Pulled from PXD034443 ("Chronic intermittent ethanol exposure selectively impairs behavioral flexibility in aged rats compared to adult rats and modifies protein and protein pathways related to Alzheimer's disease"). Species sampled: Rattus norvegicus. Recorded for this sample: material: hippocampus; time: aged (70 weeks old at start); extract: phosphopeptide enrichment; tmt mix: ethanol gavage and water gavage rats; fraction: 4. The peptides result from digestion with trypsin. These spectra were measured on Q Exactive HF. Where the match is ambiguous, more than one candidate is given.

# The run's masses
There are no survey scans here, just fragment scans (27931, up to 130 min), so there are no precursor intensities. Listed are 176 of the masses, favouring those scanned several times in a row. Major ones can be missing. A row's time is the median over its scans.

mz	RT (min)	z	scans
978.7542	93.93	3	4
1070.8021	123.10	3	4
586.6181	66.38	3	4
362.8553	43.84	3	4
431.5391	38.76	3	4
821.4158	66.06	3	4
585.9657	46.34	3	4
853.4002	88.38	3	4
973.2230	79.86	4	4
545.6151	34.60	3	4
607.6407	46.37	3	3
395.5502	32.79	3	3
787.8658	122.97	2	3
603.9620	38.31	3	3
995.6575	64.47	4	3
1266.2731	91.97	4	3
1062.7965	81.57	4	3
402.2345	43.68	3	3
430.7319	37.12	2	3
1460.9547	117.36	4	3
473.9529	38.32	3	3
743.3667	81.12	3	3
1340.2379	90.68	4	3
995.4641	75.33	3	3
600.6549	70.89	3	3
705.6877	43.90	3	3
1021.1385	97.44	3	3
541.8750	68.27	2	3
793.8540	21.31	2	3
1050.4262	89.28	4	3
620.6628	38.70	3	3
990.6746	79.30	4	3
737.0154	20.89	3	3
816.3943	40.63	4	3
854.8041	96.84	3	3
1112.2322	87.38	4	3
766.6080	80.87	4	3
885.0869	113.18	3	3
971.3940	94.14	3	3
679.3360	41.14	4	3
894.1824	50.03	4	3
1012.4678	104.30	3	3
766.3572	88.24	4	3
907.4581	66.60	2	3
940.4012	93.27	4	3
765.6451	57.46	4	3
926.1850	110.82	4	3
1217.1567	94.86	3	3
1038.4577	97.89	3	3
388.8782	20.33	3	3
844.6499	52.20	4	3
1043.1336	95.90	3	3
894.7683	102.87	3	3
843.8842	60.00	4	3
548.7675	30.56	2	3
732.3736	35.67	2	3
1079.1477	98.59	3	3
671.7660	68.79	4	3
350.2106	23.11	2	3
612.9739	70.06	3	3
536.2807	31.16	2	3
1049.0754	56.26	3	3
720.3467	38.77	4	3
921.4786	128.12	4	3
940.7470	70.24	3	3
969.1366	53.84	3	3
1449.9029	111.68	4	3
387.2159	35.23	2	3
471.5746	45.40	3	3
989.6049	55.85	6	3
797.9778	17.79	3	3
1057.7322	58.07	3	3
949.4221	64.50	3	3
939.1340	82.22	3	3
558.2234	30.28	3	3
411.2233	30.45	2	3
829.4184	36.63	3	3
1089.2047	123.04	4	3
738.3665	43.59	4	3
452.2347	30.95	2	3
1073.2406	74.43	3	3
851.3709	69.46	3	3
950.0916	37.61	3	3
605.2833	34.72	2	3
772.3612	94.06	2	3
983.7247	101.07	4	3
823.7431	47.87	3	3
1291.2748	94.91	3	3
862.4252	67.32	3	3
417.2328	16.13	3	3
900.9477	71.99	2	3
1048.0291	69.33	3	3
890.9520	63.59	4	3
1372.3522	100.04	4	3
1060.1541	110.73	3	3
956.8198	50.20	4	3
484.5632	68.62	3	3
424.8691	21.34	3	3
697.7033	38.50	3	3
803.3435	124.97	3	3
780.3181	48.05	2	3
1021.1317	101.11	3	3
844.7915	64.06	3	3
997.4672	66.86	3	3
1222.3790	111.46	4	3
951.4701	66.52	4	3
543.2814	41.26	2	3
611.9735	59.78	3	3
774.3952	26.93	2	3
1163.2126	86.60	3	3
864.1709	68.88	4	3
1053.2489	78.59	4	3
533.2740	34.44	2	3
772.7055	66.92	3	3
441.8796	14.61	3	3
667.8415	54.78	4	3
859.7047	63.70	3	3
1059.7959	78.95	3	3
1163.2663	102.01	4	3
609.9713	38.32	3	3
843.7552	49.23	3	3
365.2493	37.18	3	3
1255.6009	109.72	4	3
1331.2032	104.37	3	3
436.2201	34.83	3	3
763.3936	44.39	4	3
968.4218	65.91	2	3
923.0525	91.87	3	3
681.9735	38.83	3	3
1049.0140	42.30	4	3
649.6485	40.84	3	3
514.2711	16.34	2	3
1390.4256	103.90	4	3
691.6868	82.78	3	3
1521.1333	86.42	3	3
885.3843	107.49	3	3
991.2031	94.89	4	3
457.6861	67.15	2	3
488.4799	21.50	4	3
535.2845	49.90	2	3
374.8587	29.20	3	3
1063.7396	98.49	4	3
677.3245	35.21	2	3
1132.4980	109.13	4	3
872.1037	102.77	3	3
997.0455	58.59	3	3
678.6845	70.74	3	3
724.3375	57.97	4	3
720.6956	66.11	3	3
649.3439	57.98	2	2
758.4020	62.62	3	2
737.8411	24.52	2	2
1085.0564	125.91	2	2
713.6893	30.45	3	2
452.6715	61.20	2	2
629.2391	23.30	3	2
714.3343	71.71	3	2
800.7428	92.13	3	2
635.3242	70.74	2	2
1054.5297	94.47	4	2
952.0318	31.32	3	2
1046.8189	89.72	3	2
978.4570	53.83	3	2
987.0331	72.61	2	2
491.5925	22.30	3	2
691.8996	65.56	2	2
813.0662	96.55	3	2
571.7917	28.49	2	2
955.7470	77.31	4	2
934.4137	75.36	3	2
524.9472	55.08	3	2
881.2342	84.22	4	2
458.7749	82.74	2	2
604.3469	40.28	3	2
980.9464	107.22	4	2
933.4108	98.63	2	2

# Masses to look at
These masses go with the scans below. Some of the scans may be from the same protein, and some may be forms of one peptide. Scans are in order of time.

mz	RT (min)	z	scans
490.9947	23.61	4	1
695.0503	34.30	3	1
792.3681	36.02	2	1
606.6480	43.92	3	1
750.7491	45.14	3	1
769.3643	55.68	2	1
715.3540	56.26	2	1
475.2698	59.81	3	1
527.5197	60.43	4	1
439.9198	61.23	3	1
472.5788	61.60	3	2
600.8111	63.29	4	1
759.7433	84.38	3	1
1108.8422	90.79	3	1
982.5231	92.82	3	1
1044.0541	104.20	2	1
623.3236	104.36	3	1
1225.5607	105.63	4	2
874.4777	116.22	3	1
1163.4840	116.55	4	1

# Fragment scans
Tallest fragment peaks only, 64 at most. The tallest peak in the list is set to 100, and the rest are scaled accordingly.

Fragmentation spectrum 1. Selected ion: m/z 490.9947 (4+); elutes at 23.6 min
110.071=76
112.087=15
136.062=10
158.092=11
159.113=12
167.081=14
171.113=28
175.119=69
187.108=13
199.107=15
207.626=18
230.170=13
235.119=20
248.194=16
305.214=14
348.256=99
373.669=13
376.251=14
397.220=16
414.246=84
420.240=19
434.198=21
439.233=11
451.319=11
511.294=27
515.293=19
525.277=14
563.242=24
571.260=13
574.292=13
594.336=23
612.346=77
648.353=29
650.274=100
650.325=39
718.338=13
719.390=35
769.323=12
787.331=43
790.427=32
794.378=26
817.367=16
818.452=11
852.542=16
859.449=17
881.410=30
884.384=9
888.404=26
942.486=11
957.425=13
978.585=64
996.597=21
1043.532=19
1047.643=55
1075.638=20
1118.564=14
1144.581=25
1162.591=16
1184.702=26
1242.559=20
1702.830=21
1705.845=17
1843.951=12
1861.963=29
Rank 1: (+304.21)-S(+79.97)HHAASTTTAPTPAAR
ID confidence: 99%
Not ruled out: none
Protein: E3 ubiquitin-protein ligase HUWE1 (Huwe1, P51593)
Interpreted peaks: {"y4": 414.246, "y6": 612.346, "immonium H": 110.071, "y1": 175.119, "b4-H3PO4": 719.390, "b5-H3PO4": 790.427, "b3-H3PO4": 648.353, "b2-H3PO4": 511.294, "b5": 888.404, "y6-H2O": 594.336, "y5": 515.293, "y4^2": 207.626, "b4": 817.367, "y4-NH3": 397.220, "immonium R-NH3": 112.087, "intact tag": 305.214, "a3": 718.338, "b3^2": 373.669, "b6-H2O": 957.425, "b6-H3PO4^2": 439.233, "y1-NH3": 158.092}

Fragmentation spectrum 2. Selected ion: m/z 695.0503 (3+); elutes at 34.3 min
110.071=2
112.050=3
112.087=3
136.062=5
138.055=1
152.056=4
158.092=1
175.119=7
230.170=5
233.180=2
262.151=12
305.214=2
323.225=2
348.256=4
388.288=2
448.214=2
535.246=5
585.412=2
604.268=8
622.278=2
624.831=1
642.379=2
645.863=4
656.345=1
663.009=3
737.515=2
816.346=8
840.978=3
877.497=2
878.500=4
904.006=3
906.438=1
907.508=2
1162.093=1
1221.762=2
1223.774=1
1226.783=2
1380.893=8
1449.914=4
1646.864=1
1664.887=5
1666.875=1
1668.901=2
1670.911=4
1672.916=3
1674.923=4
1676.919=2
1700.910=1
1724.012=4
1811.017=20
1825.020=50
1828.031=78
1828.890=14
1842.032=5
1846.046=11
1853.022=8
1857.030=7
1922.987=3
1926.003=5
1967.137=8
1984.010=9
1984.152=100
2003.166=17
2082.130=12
Rank 1: (+304.21)-K(+304.21)K(+304.21)PDS(+79.97)SGESR
ID confidence: 98%
Not ruled out: none
Protein: Eukaryotic translation initiation factor 3 subunit C (Eif3c, B5DFC8)
Interpreted peaks: {"y2": 262.151, "y6-H3PO4": 604.268, "y8-H3PO4": 816.346, "y1": 175.119, "y5": 535.246, "b7-H2O": 1674.923, "b8-H3PO4": 1724.012, "immonium R-NH3": 112.087, "b2^2": 585.412, "y4": 448.214, "b1": 737.515, "intact tag": 305.214, "y9-H3PO4^2": 624.831, "y1-NH3": 158.092}

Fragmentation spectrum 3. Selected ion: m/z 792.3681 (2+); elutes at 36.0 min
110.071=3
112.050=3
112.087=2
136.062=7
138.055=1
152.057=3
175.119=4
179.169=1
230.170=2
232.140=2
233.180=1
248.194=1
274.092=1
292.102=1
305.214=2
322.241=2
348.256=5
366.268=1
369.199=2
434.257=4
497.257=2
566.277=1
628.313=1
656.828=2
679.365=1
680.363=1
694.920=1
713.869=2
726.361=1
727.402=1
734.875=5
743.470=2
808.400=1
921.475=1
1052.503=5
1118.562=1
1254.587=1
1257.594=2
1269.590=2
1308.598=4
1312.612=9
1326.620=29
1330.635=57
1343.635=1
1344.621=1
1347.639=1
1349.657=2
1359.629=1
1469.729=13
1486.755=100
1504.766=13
Rank 1: (+304.21)-EMQNLS(+79.97)QHGR
ID confidence: 90%
Not ruled out: none
Protein: Secretory carrier-associated membrane protein 1 (Scamp1, P56603)
Interpreted peaks: {"y9-H3PO4": 1052.503, "b1": 434.257, "y1": 175.119, "immonium H": 110.071, "y4": 497.257, "y3": 369.199, "y2": 232.140, "immonium R-NH3": 112.087, "intact tag": 305.214, "y5-H3PO4": 566.277, "y6-H3PO4": 679.365}

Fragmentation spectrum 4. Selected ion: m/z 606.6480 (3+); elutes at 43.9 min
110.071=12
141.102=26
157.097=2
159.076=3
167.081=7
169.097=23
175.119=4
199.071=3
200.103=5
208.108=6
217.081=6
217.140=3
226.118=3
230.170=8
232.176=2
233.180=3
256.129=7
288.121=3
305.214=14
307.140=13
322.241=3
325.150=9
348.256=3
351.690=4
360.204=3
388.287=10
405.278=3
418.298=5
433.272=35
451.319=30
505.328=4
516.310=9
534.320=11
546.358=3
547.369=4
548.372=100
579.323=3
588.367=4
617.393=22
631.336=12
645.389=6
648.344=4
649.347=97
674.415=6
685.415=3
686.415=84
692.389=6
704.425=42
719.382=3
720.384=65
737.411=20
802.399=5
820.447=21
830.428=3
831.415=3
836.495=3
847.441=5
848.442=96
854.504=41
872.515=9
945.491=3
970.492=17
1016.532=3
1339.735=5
Rank 1: (+304.21)-QTDAQPASS(+79.97)PK(+304.21)
ID confidence: 98%
Not ruled out: none
Protein: Glutamate receptor-interacting protein 1 (Grip1, P97879)
Interpreted peaks: {"y2": 548.372, "b3": 649.347, "b5": 848.442, "b4": 720.384, "y4-H3PO4": 704.425, "b1": 433.272, "y1": 451.319, "int. PA-CO": 141.102, "int. PA": 169.097, "y3-H3PO4": 617.393, "a5": 820.447, "y6": 970.492, "intact tag": 305.214, "b3-H2O": 631.336, "b2": 534.320, "y6-H3PO4": 872.515, "b2-H2O": 516.310, "int. PAS": 256.129, "int. TD": 217.081, "a4": 692.389, "int. AQ": 200.103, "y4": 802.399, "int. TD-H2O": 199.071, "b5-NH3": 831.415, "b6": 945.491, "a1": 405.278, "int. AS": 159.076, "int. QP": 226.118, "b7": 1016.532, "int. TDA": 288.121, "b5-H2O": 830.428}

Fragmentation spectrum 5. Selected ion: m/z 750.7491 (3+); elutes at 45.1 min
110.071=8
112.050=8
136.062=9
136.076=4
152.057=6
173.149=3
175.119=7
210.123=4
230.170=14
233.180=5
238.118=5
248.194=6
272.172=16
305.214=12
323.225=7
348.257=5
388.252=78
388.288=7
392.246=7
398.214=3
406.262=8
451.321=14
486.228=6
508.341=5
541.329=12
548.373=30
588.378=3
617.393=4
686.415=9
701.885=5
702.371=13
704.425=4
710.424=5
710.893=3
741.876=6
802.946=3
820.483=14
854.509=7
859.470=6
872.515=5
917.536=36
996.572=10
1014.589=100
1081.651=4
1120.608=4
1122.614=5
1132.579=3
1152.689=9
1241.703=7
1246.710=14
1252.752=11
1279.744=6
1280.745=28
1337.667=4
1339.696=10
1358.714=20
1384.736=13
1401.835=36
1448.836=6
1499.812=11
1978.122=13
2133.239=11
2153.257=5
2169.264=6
Relative to scan 4, this peptide measures about 432.30 Da heavier. Recurring here: scan 4's y1 and y2. Moved by the same mass: that scan's b3 to 1081.651 (b4 here), b4 to 1152.689 (b5 here), b5 to 1280.745 (b6 here), b7 to 1448.836 (b8 here).
Rank 1: (+304.21)-K(+304.21)QTDAQPASS(+79.97)PK(+304.21)
ID confidence: 75%
Not ruled out: (+304.21)-K(+304.21)QTDAQPAS(+79.97)SPK(+304.21) 20%
Protein: Glutamate receptor-interacting protein 1 (Grip1, P97879)
Interpreted peaks (best match): {"y2": 548.373, "b6": 1280.745, "y1": 451.321, "intact tag": 305.214, "b4^2": 541.329, "a6": 1252.752, "b5": 1152.689, "b8": 1448.836, "y6-H3PO4": 872.515, "y4-H3PO4": 704.425, "y3-H3PO4": 617.393, "b4": 1081.651, "b10-H3PO4^2": 802.946}

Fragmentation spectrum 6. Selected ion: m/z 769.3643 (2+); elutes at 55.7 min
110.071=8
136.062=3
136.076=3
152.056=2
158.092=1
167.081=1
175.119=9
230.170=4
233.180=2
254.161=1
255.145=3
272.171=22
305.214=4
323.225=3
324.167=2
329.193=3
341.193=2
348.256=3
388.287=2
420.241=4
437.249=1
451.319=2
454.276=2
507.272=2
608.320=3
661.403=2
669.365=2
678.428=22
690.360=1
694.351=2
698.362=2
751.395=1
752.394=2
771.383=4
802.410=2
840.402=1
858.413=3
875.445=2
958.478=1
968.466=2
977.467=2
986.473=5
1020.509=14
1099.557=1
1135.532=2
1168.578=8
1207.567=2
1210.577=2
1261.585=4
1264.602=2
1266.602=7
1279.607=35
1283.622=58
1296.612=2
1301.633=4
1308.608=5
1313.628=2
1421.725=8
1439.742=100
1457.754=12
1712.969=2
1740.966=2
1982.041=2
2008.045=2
Rank 1: (+304.21)-DSTYSQLS(+79.97)PR
ID confidence: 99%
Not ruled out: none
Protein: RCG59981 (Elfn2, A6HSL8)
Interpreted peaks: {"y2": 272.171, "y9-H3PO4": 1020.509, "y1": 175.119, "b8-H3PO4": 1168.578, "b6": 986.473, "b1": 420.241, "intact tag": 305.214, "b4": 771.383, "b5": 858.413, "y2-NH3": 255.145, "b3": 608.320, "immonium Y": 136.076, "y6-H3PO4": 669.365, "b2": 507.272, "y4-H3PO4": 454.276, "y3-H3PO4": 341.193, "b6-H2O": 968.466, "b5-H2O": 840.402, "y2-H2O": 254.161, "y1-NH3": 158.092, "a6": 958.478, "b7": 1099.557}

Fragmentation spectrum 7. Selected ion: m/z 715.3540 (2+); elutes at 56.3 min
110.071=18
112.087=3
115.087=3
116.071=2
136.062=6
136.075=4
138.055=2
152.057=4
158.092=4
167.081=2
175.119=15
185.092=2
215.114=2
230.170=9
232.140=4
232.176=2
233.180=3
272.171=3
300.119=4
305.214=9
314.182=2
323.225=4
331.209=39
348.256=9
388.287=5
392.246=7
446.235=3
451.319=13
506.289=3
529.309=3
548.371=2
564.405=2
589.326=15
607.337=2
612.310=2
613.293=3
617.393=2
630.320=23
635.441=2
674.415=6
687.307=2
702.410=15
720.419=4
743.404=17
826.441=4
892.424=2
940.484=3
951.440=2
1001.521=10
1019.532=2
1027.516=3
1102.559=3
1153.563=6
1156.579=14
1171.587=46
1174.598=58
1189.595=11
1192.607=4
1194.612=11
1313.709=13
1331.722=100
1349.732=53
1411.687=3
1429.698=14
Rank 1: (+304.21)-SNT(+79.97)LPSDVGR
ID confidence: 99%
Not ruled out: none
Protein: Glutamate receptor-interacting protein 1 (Grip1, P97879)
Interpreted peaks: {"y3": 331.209, "y6": 630.320, "y7": 743.404, "b3-H3PO4": 589.326, "y1": 175.119, "b4-H3PO4": 702.410, "parent": 1429.698, "b7-H3PO4": 1001.521, "intact tag": 305.214, "b1": 392.246, "y1-NH3": 158.092, "y8-H3PO4": 826.441, "y2": 232.140, "int. PSD": 300.119, "b2": 506.289, "y6-NH3": 613.293, "y9-H3PO4": 940.484, "immonium R-NH3": 112.087, "y4": 446.235, "y2-NH3": 215.114, "b3": 687.307, "y3-NH3": 314.182, "y6-H2O": 612.310}

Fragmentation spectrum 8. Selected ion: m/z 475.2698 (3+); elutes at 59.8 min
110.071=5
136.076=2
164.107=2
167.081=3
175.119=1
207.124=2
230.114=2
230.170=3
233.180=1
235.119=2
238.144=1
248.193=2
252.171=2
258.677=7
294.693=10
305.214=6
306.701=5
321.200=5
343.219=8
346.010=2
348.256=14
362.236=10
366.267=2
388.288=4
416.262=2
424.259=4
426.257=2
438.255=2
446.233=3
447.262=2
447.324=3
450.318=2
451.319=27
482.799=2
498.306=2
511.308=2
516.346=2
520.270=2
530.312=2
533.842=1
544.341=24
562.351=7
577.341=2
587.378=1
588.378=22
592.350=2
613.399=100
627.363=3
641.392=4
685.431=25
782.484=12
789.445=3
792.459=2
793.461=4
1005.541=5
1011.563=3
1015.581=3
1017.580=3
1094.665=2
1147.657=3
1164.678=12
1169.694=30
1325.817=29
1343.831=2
Rank 1: (+304.21)-GLS(+79.97)PPHK(+304.21)
ID confidence: 99%
Not ruled out: none
Protein: Mono-ADP ribosylhydrolase 2 (Macrod2, A0A8I5ZYG2)
Interpreted peaks: {"y1": 451.319, "y3": 685.431, "b3-H3PO4": 544.341, "y2": 588.378, "y4": 782.484, "y2^2": 294.693, "b1": 362.236, "y3^2": 343.219, "intact tag": 305.214, "immonium H": 110.071, "b4-H3PO4": 641.392, "a2": 447.324, "b6-H3PO4^2": 438.255, "y5-H3PO4^2": 426.257, "y6-H3PO4^2": 482.799}

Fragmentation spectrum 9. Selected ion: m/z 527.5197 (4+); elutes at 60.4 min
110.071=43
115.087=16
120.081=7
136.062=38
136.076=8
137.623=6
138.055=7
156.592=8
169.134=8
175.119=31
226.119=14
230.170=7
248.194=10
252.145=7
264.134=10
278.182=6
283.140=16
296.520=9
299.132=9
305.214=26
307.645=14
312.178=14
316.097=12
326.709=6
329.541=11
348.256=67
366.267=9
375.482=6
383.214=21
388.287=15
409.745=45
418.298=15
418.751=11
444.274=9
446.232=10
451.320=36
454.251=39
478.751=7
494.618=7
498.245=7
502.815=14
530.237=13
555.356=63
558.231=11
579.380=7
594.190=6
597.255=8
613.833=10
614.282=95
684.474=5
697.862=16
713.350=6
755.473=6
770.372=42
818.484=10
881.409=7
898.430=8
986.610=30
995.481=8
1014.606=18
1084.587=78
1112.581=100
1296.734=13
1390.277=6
Rank 1: (+304.21)-LHPPS(+79.97)PVPQGVC(+57.02)AAHR
ID confidence: 99%
Not ruled out: none
Protein: E3 ubiquitin-protein ligase TRIM11 (Trim11, B1H278)
Interpreted peaks: {"b7": 1112.581, "y5": 614.282, "a7": 1084.587, "b2": 555.356, "b5-H3PO4^2": 409.745, "immonium H": 110.071, "y7": 770.372, "y4": 454.251, "y1": 175.119, "intact tag": 305.214, "y3": 383.214, "b7-H3PO4": 1014.606, "int. PQG": 283.140, "b10^2": 697.862, "b1": 418.298, "y5^2": 307.645, "int. PQ": 226.119, "y2": 312.178, "b10-H3PO4": 1296.734, "int. PPS(+79.97)PV": 558.231, "b5-H3PO4": 818.484, "y5-NH3^2": 299.132, "y2^2": 156.592, "y8": 898.430, "y5-NH3": 597.255, "y9": 995.481, "y8-NH3": 881.409, "y9^2": 498.245, "y6": 713.350, "b2^2": 278.182, "b3^2": 326.709}

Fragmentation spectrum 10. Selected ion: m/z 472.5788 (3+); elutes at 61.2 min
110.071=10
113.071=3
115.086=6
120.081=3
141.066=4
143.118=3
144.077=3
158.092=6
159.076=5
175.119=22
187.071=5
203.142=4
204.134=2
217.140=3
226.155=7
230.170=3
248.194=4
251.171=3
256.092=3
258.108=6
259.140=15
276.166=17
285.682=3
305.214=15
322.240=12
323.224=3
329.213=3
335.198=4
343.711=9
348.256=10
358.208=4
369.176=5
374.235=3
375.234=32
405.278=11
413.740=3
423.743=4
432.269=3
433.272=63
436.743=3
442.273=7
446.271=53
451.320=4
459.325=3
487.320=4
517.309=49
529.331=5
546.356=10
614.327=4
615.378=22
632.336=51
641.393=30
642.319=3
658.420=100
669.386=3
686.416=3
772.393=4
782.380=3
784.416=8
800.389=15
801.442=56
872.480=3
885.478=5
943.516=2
Rank 1: (+304.21)-QLS(+79.97)ADAAVTR
ID confidence: 99%
Not ruled out: none
Protein: RCG59981 (Elfn2, A6HSL8)
Interpreted peaks: {"b1": 433.272, "b5-H3PO4": 801.442, "y4": 446.271, "y6": 632.336, "y5": 517.309, "y3": 375.234, "y1": 175.119, "b3-H3PO4": 615.378, "y2": 276.166, "intact tag": 305.214, "y2-NH3": 259.140, "a1": 405.278, "b2": 546.356, "y1-NH3": 158.092, "int. ADA": 258.108, "int. AD-CO": 159.076, "y9-H3PO4": 885.478, "int. AD": 187.071, "b2-NH3": 529.331, "y8-H3PO4": 772.393, "y6-H2O": 614.327, "y3-NH3": 358.208, "b4-H3PO4": 686.416, "b6-H3PO4": 872.480, "b7-H3PO4": 943.516}

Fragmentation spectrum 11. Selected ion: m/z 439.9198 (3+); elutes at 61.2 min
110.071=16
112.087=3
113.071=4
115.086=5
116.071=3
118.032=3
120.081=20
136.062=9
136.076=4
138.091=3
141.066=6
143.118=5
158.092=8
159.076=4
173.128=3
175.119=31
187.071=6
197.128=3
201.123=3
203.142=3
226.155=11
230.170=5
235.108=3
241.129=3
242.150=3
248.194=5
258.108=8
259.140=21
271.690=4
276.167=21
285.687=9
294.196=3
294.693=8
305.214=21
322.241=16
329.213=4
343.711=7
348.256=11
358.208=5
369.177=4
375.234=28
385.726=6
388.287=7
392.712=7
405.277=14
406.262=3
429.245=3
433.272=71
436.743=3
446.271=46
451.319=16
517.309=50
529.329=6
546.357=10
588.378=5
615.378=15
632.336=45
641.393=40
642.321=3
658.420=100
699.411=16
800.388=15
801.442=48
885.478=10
Relative to scan 10, this peptide measures about 97.98 Da lighter. The peaks in common include that scan's b1, b2, y1, y2, y3, y4, y5 and y6.
Rank 1: (+304.21)-QLS(-18.01)ADAAVTR
ID confidence: 90%
Not ruled out: none
Protein: RCG59981 (Elfn2, A6HSL8)
Interpreted peaks: {"b1": 433.272, "y5": 517.309, "b5": 801.442, "y4": 446.271, "y6": 632.336, "y1": 175.119, "y3": 375.234, "y2": 276.167, "y2-NH3": 259.140, "intact tag": 305.214, "b3": 615.378, "a1": 405.277, "b2": 546.357, "y9": 885.478, "int. ADA": 258.108, "y1-NH3": 158.092, "int. AD": 187.071, "int. S(-18.01)A": 141.066, "b2-NH3": 529.329, "y3-NH3": 358.208, "int. LS(-18.01)AD": 369.177, "int. AD-CO": 159.076, "int. S(-18.01)A-CO": 113.071, "immonium R-NH3": 112.087, "int. VT-CO": 173.128, "y4-NH3": 429.245, "int. AAV": 242.150, "int. VT": 201.123}

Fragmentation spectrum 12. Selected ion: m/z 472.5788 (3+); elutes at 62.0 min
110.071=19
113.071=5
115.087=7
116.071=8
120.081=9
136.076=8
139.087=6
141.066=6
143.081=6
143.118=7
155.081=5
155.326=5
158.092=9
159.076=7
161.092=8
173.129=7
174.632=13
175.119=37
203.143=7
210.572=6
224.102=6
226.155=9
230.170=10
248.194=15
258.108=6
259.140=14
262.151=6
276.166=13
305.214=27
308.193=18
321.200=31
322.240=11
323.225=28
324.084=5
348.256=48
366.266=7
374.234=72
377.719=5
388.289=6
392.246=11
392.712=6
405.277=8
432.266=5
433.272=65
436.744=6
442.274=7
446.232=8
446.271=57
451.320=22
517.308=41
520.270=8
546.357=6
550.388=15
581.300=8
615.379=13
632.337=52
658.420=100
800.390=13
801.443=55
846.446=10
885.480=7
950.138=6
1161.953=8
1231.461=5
Same precursor as scan 10. Recurring here: that scan's b1, b2, y1, y2, y4, y5 and y6.
Rank 1: (+304.21)-QLS(+79.97)ADAAVTR
ID confidence: 99%
Not ruled out: none
Protein: RCG59981 (Elfn2, A6HSL8)
Interpreted peaks: {"b1": 433.272, "y4": 446.271, "b5-H3PO4": 801.443, "y6": 632.337, "y5": 517.308, "y1": 175.119, "intact tag": 305.214, "y2-NH3": 259.140, "b3-H3PO4": 615.379, "y2": 276.166, "y1-NH3": 158.092, "a1": 405.277, "y9-H3PO4": 885.480, "int. ADA": 258.108, "b2": 546.357}

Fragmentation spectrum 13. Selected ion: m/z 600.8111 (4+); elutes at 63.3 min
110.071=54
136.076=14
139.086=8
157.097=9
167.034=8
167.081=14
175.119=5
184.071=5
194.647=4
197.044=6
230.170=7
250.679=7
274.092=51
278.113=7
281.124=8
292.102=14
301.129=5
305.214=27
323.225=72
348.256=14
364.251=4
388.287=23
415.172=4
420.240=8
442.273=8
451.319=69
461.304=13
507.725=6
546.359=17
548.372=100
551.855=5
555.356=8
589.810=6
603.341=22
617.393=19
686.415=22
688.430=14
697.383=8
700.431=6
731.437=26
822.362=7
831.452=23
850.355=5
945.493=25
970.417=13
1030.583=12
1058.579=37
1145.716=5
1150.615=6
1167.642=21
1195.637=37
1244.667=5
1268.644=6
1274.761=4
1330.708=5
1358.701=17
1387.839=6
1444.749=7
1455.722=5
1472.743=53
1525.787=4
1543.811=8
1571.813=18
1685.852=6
Rank 1: (+304.21)-PSNLDNLHYNVNS(+79.97)PK(+304.21)
ID confidence: 99%
Not ruled out: none
Protein: Shisa family member 7 (Shisa7, D3ZPJ0)
Interpreted peaks: {"y2": 548.372, "y1": 451.319, "immonium H": 110.071, "b10": 1472.743, "b8": 1195.637, "b7": 1058.579, "intact tag": 305.214, "y4-H3PO4": 731.437, "b6": 945.493, "b5": 831.452, "b3": 603.341, "a8": 1167.642, "y3-H3PO4": 617.393, "b11": 1571.813, "b9": 1358.701, "immonium Y": 136.076, "a2": 461.304, "a7": 1030.583, "a11": 1543.811, "a10": 1444.749, "int. YN": 278.113, "b12": 1685.852, "b8-NH3^2": 589.810, "int. HY": 301.129, "y9": 1455.722, "y8-H3PO4": 1244.667, "a9": 1330.708, "int. HYN": 415.172}

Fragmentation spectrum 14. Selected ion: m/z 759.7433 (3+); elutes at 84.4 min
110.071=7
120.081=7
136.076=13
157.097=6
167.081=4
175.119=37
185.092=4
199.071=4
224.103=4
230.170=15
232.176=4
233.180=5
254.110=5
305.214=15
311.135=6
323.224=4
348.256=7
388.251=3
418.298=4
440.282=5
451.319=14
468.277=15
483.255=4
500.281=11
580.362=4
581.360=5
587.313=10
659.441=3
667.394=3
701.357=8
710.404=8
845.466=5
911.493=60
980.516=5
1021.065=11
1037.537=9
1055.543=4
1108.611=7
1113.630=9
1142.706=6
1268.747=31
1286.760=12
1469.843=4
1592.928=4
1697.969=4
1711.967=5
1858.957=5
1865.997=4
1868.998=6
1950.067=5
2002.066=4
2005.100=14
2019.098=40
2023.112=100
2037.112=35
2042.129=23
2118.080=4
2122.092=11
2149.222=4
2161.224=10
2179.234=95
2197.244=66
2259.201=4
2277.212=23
Rank 1: (+304.21)-YIEK(+304.21)GS(+79.97)PLNSPLDR
ID confidence: 99%
Not ruled out: none
Protein: RCG59981 (Elfn2, A6HSL8)
Interpreted peaks: {"y8": 911.493, "y1": 175.119, "b6-H3PO4": 1268.747, "parent": 2277.212, "b1": 468.277, "intact tag": 305.214, "immonium Y": 136.076, "y4": 500.281, "y5": 587.313, "y10-H3PO4": 1037.537, "b3": 710.404, "y6": 701.357, "b4": 1142.706, "b2": 581.360, "y13-H3PO4": 1711.967, "a1": 440.282, "y9-H3PO4": 980.516, "b9-H3PO4": 1592.928, "y11-H3PO4": 1469.843, "y4-NH3": 483.255}

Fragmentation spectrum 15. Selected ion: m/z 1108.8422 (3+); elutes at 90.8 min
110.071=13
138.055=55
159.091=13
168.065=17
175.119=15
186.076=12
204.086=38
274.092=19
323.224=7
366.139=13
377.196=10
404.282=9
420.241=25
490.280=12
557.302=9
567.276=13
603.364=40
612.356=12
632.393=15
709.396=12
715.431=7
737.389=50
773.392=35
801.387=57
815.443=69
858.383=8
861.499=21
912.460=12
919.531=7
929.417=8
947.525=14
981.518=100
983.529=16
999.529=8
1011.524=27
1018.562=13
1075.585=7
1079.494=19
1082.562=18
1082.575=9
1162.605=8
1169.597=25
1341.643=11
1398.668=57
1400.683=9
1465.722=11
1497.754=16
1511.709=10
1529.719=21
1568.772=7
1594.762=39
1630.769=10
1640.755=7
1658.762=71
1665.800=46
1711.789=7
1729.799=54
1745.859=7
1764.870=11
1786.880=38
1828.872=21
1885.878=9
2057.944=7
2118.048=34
Rank 1: (+304.21)-DM(+15.99)PHPLAGSSSEEAVGGDSTPS(+79.97)PDLLMAR
ID confidence: 95%
Not ruled out: none
Protein: Sorting nexin-30 (Snx30, A0A0G2JUF2)
Interpreted peaks: {"y9-H3PO4": 981.518, "b13": 1658.762, "y7": 815.443, "b4": 801.387, "y14-H3PO4": 1398.668, "b14": 1729.799, "b4-CH4SO": 737.389, "b14-CH4SO": 1665.800, "y5": 603.364, "b13-CH4SO": 1594.762, "a4": 773.392, "b6": 1011.524, "b1": 420.241, "y11-H3PO4": 1169.597, "b15": 1828.872, "b12": 1529.719, "y9": 1079.494, "b7": 1082.562, "a6": 983.529, "y1": 175.119, "b6-CH4SO": 947.525, "b7-CH4SO": 1018.562, "b2": 567.276, "immonium H": 110.071, "y4": 490.280, "y13-H3PO4": 1341.643, "b12-CH4SO": 1465.722, "b15-CH4SO": 1764.870, "a13": 1630.769, "b12-H2O": 1511.709, "y3": 377.196, "b16": 1885.878, "b11": 1400.683, "y16-H3PO4": 1568.772, "b13-H2O": 1640.755, "b14-H2O": 1711.789, "b8-CH4SO": 1075.585, "b18": 2057.944}

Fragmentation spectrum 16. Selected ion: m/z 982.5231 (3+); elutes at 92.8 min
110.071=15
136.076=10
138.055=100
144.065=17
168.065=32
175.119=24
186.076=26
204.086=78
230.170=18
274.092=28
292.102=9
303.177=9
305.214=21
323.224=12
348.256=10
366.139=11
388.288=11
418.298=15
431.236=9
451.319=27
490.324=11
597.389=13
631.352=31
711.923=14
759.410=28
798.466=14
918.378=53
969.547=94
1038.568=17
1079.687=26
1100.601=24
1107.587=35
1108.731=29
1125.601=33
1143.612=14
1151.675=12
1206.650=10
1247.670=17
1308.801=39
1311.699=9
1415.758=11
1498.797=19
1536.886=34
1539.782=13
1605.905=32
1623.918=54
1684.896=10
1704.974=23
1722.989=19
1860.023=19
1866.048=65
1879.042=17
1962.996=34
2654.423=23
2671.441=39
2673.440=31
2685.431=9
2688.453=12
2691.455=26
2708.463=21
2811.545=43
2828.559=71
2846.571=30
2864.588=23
Rank 1: (+304.21)-LK(+304.21)ETIDNNSVSS(+79.97)PLQSLQQR
ID confidence: 98%
Not ruled out: none
Protein: Eukaryotic translation initiation factor 3 subunit E (Eif3e, Q641X8)
Interpreted peaks: {"y8": 969.547, "b9": 1623.918, "b6": 1308.801, "b8": 1536.886, "y10-H3PO4": 1125.601, "b9-H2O": 1605.905, "y5": 631.352, "y6": 759.410, "y1": 175.119, "b10-H2O": 1704.974, "intact tag": 305.214, "b10": 1722.989, "y9-H3PO4": 1038.568, "b12-H3PO4": 1879.042, "b1": 418.298, "b7^2": 711.923, "y14-H3PO4": 1539.782, "b5^2": 597.389, "b3^2": 490.324, "y2": 303.177, "y3": 431.236, "y12-H3PO4": 1311.699}

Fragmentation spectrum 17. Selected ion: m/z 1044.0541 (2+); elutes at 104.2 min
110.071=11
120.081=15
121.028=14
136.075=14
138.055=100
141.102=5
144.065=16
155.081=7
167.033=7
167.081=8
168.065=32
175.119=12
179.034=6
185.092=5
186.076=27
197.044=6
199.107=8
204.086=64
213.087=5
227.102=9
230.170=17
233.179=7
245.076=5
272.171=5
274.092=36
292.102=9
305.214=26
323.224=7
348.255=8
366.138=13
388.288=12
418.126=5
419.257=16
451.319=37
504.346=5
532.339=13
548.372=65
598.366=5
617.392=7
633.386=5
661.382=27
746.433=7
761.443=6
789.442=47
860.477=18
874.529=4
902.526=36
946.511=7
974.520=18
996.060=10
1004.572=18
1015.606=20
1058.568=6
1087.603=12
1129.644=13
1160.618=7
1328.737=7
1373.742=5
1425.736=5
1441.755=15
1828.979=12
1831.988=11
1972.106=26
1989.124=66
Rank 1: (+304.21)-NLEQILNGGES(+79.97)PK(+304.21)
ID confidence: 99%
Not ruled out: none
Protein: Striatin-3 (Strn3, P58405)
Interpreted peaks: {"y2": 548.372, "b4": 789.442, "y1": 451.319, "b5": 902.526, "b3": 661.382, "intact tag": 305.214, "b6": 1015.606, "y7-H3PO4": 974.520, "y6-H3PO4": 860.477, "b1": 419.257, "b11-H3PO4": 1441.755, "b2": 532.339, "b7": 1129.644, "y8-H3PO4": 1087.603, "y4-H3PO4": 746.433, "y3-H3PO4": 617.392, "y10-H3PO4": 1328.737, "a4": 761.443, "a3": 633.386, "a2": 504.346, "a5": 874.529}

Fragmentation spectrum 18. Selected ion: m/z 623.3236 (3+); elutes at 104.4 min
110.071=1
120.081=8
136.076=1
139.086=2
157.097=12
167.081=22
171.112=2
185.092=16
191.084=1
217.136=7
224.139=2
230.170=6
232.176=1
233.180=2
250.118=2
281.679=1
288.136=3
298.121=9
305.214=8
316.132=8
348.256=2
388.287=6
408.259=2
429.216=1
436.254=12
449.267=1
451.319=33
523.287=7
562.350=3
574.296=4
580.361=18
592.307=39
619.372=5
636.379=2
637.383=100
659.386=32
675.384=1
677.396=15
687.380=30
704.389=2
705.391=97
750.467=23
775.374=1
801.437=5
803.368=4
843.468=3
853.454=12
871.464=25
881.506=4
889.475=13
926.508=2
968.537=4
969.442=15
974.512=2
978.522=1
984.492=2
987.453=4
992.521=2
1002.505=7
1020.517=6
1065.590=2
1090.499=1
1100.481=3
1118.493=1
Rank 1: (+304.21)-MSS(+79.97)IPSMIGEK(+304.21)
ID confidence: 98%
Not ruled out: none
Protein: RCG59981 (Elfn2, A6HSL8)
Interpreted peaks: {"y3": 637.383, "b4-H3PO4": 705.391, "b3-H3PO4": 592.307, "y1": 451.319, "y4": 750.467, "int. PS-H2O": 167.081, "y2": 580.361, "int. PS": 185.092, "b6-H2O": 969.442, "b6-H3PO4": 889.475, "int. PS-CO": 157.097, "b1": 436.254, "int. PSM-H2O": 298.121, "intact tag": 305.214, "int. PSM": 316.132, "b2": 523.287, "b7-H3PO4": 1020.517, "y3-H2O": 619.372, "y6": 968.537, "y5": 881.506, "b6": 987.453, "b4": 803.368, "y2-H2O": 562.350, "b7-H2O": 1100.481, "y7": 1065.590, "int. IG": 171.112, "a1": 408.259, "b7": 1118.493, "y2-H2O^2": 281.679, "a7": 1090.499, "int. IPSM": 429.216, "a4": 775.374}

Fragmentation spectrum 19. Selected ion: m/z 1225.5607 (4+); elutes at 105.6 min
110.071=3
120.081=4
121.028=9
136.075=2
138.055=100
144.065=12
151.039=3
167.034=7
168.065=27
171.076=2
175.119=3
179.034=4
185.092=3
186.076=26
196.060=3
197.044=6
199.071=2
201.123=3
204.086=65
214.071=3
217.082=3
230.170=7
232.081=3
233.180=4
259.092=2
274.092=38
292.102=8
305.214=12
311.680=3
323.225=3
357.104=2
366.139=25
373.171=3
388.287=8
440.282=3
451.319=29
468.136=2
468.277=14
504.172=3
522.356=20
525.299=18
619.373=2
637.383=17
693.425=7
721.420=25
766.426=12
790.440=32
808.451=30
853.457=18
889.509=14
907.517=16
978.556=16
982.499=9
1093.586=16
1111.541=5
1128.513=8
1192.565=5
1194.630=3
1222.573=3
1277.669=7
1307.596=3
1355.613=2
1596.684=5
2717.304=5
Rank 1: (+304.21)-YGPVSVADTTGSGAADAK(+304.21)DDDDIDLFGS(+79.97)DDEEESEDAK(+304.21)
ID confidence: 85%
Not ruled out: none
Protein: Elongation factor 1-beta (Eef1b2, A6IPG1)
Interpreted peaks: {"b5-H2O": 790.440, "b5": 808.451, "y1": 451.319, "b4": 721.420, "y2": 522.356, "y5": 853.457, "b2": 525.299, "y3": 637.383, "b8": 1093.586, "b6": 907.517, "b7": 978.556, "b6-H2O": 889.509, "b1": 468.277, "y4": 766.426, "intact tag": 305.214, "y6": 982.499, "a4": 693.425, "b10-H2O": 1277.669, "b22": 2717.304, "y12-H3PO4": 1596.684, "y7": 1111.541, "immonium F": 120.081, "y8-H2O": 1222.573, "a1": 440.282, "b9": 1194.630, "int. SVAD": 373.171, "int. DT": 217.082, "immonium Y": 136.075, "y9": 1355.613, "int. DT-H2O": 199.071, "y3-H2O": 619.373, "int. EE": 259.092}

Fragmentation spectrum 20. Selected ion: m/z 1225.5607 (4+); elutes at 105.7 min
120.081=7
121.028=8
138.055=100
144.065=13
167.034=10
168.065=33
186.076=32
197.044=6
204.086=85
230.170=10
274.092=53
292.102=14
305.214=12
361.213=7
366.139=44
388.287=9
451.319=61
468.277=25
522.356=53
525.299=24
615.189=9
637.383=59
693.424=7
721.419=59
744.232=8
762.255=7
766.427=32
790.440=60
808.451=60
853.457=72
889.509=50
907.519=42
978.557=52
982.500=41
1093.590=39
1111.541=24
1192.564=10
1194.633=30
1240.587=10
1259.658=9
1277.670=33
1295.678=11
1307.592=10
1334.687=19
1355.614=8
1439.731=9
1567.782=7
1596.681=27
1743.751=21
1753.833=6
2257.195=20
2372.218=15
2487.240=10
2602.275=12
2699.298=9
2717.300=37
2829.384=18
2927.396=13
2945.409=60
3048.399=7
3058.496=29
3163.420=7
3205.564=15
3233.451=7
Same precursor as scan 19 and at about the same time. Recurring here: that scan's y1, y2, y3, y4, y5, y6, y7 and y9.
Rank 1: (+304.21)-YGPVSVADTTGSGAADAK(+304.21)DDDDIDLFGS(+79.97)DDEEESEDAK(+304.21)
ID confidence: 99%
Not ruled out: none
Protein: Elongation factor 1-beta (Eef1b2, A6IPG1)
Interpreted peaks: {"y5": 853.457, "y1": 451.319, "b5": 808.451, "b24": 2945.409, "b5-H2O": 790.440, "b4": 721.419, "y3": 637.383, "y2": 522.356, "b7": 978.557, "b6-H2O": 889.509, "b6": 907.519, "y6": 982.500, "b8": 1093.590, "b22": 2717.300, "b10-H2O": 1277.670, "y4": 766.427, "b9": 1194.633, "b25": 3058.496, "y12-H3PO4": 1596.681, "b1": 468.277, "b2": 525.299, "y7": 1111.541, "y13-H3PO4": 1743.751, "b18": 2257.195, "b11-H2O": 1334.687, "b26": 3205.564, "b19": 2372.218, "b24-H2O": 2927.396, "intact tag": 305.214, "b21": 2602.275, "b10": 1295.678, "y8": 1240.587, "b20": 2487.240, "b22-H2O": 2699.298, "b12": 1439.731, "y9": 1355.614, "a4": 693.424, "y22-H3PO4": 3048.399, "y23-H3PO4": 3163.420, "b14": 1567.782, "immonium F": 120.081}

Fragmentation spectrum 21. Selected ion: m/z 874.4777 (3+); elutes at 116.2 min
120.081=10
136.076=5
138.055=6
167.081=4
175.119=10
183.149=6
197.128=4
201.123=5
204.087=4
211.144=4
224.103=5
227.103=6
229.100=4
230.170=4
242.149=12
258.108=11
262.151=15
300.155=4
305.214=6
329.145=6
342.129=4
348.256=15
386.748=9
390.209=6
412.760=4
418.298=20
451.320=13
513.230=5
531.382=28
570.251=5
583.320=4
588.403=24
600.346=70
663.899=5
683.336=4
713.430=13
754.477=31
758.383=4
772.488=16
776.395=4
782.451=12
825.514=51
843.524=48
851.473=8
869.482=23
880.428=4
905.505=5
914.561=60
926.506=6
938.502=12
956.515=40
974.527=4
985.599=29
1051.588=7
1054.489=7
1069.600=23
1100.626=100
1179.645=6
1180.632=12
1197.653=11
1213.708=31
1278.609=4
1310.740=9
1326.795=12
Rank 1: (+304.21)-LLGPSAAADILQLSSS(+79.97)LPLQSR
ID confidence: 98%
Not ruled out: none
Protein: E3 ubiquitin-protein ligase HUWE1 (Huwe1, P51593)
Interpreted peaks: {"b9": 1100.626, "y5": 600.346, "b7": 914.561, "b6-H2O": 825.514, "b6": 843.524, "y9-H3PO4": 956.515, "b5-H2O": 754.477, "b10": 1213.708, "b8": 985.599, "b2": 531.382, "b3": 588.403, "y8-H3PO4": 869.482, "y10-H3PO4": 1069.600, "b1": 418.298, "b5": 772.488, "y2": 262.151, "y6": 713.430, "y7-H3PO4": 782.451, "int. LQ": 242.149, "b11": 1326.795, "y11-H3PO4": 1197.653, "int. AAD": 258.108, "y1": 175.119, "y12-H3PO4": 1310.740, "y9": 1054.489, "int. LP-CO": 183.149, "y3": 390.209, "int. AAAD": 329.145, "intact tag": 305.214, "int. PSAAAD": 513.230, "int. LS": 201.123, "int. LP": 211.144, "y5-NH3": 583.320, "y11-NH3": 1278.609, "y7": 880.428, "int. ADI": 300.155}

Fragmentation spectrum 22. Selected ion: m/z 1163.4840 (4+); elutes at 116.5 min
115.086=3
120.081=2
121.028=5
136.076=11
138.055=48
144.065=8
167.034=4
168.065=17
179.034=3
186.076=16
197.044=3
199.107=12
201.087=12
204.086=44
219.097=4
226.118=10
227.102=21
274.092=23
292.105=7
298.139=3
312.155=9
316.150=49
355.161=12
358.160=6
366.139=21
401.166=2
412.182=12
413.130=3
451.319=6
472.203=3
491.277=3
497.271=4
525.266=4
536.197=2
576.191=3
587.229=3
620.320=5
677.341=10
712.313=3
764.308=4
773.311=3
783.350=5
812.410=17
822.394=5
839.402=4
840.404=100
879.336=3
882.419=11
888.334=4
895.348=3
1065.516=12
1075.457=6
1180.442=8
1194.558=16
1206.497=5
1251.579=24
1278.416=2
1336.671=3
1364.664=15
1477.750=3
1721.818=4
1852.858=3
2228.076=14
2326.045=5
Rank 1: (+304.21)-GEEGYPQEGILEDMPVDPSSEAYEMPS(+79.97)EEGYQDYEPEA
ID confidence: 35%
Not ruled out: (+304.21)-GEEGYPQEGILEDMPVDPSS(+79.97)EAYEMPSEEGYQDYEPEA 15%; (+304.21)-GEEGYPQEGILEDMPVDPS(+79.97)SEAYEMPSEEGYQDYEPEA 15%; (+304.21)-GEEGYPQEGILEDMPVDPSSEAYEMPSEEGY(+79.97)QDYEPEA 10%
Protein: Alpha-synuclein (Snca, P37377), if the peptide is right
Interpreted peaks (best match): {"b5": 840.404, "y3": 316.150, "b9": 1251.579, "int. EP": 227.102, "a5": 812.410, "b8": 1194.558, "b10": 1364.664, "int. PQEG": 412.182, "int. EP-CO": 199.107, "y2-H2O": 201.087, "b7": 1065.516, "int. PQE": 355.161, "immonium Y": 136.076, "int. PQ": 226.118, "b4": 677.341, "int. PVD": 312.155, "int. LED": 358.160, "b5-H2O": 822.394, "b3": 620.320, "int. PQEGI": 525.266, "y2": 219.097, "b13": 1721.818, "a10": 1336.671, "b11": 1477.750, "b14": 1852.858, "y3-H2O": 298.139, "b2": 491.277, "int. PSSEA": 472.203, "int. QDYE": 536.197, "int. PSSE": 401.166}

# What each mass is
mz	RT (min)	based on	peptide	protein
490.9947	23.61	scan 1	(+304.21)-S(+79.97)HHAASTTTAPTPAAR	Huwe1
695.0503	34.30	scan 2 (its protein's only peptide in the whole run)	(+304.21)-K(+304.21)K(+304.21)PDS(+79.97)SGESR	Eif3c (rests on one peptide)
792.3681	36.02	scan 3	(+304.21)-EMQNLS(+79.97)QHGR	Scamp1
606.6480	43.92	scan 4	(+304.21)-QTDAQPASS(+79.97)PK(+304.21)	Grip1
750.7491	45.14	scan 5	(+304.21)-K(+304.21)QTDAQPASS(+79.97)PK(+304.21) (site uncertain)	Grip1
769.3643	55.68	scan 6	(+304.21)-DSTYSQLS(+79.97)PR	Elfn2
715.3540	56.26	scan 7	(+304.21)-SNT(+79.97)LPSDVGR	Grip1
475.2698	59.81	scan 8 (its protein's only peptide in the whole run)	(+304.21)-GLS(+79.97)PPHK(+304.21)	Macrod2 (rests on one peptide)
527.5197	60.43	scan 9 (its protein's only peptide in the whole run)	(+304.21)-LHPPS(+79.97)PVPQGVC(+57.02)AAHR	Trim11 (rests on one peptide)
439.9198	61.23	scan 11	(+304.21)-QLS(-18.01)ADAAVTR	Elfn2
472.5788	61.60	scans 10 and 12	(+304.21)-QLS(+79.97)ADAAVTR	Elfn2
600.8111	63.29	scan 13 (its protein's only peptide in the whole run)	(+304.21)-PSNLDNLHYNVNS(+79.97)PK(+304.21)	Shisa7 (rests on one peptide)
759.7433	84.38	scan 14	(+304.21)-YIEK(+304.21)GS(+79.97)PLNSPLDR	Elfn2
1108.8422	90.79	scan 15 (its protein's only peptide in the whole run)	(+304.21)-DM(+15.99)PHPLAGSSSEEAVGGDSTPS(+79.97)PDLLMAR	Snx30 (rests on one peptide)
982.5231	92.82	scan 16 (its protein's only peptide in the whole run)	(+304.21)-LK(+304.21)ETIDNNSVSS(+79.97)PLQSLQQR	Eif3e (rests on one peptide)
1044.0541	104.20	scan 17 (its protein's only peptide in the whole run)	(+304.21)-NLEQILNGGES(+79.97)PK(+304.21)	Strn3 (rests on one peptide)
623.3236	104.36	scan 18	(+304.21)-MSS(+79.97)IPSMIGEK(+304.21)	Elfn2
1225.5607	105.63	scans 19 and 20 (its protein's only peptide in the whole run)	(+304.21)-YGPVSVADTTGSGAADAK(+304.21)DDDDIDLFGS(+79.97)DDEEESEDAK(+304.21)	Eef1b2 (rests on one peptide)
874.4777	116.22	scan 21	(+304.21)-LLGPSAAADILQLSSS(+79.97)LPLQSR	Huwe1
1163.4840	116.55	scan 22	(+304.21)-GEEGYPQEGILEDMPVDPSSEAYEMPS(+79.97)EEGYQDYEPEA (only a guess)	Snca, if the peptide is right

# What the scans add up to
- Scans 1 and 21: 2 peptides of E3 ubiquitin-protein ligase HUWE1 (Huwe1, P51593). These scans cover residues 1160-1175 and 2657-2678 of its 4454 residues.
- Scans 4, 5 and 7: 3 peptides of Glutamate receptor-interacting protein 1 (Grip1, P97879). These scans cover residues 752-763 and 954-963 of its 1112 residues.
- Scans 6, 10, 11, 12, 14 and 18: 4 peptides of RCG59981 (Elfn2, A6HSL8). These scans cover residues 470-480, 617-626, 663-676 and 740-749 of its 881 residues.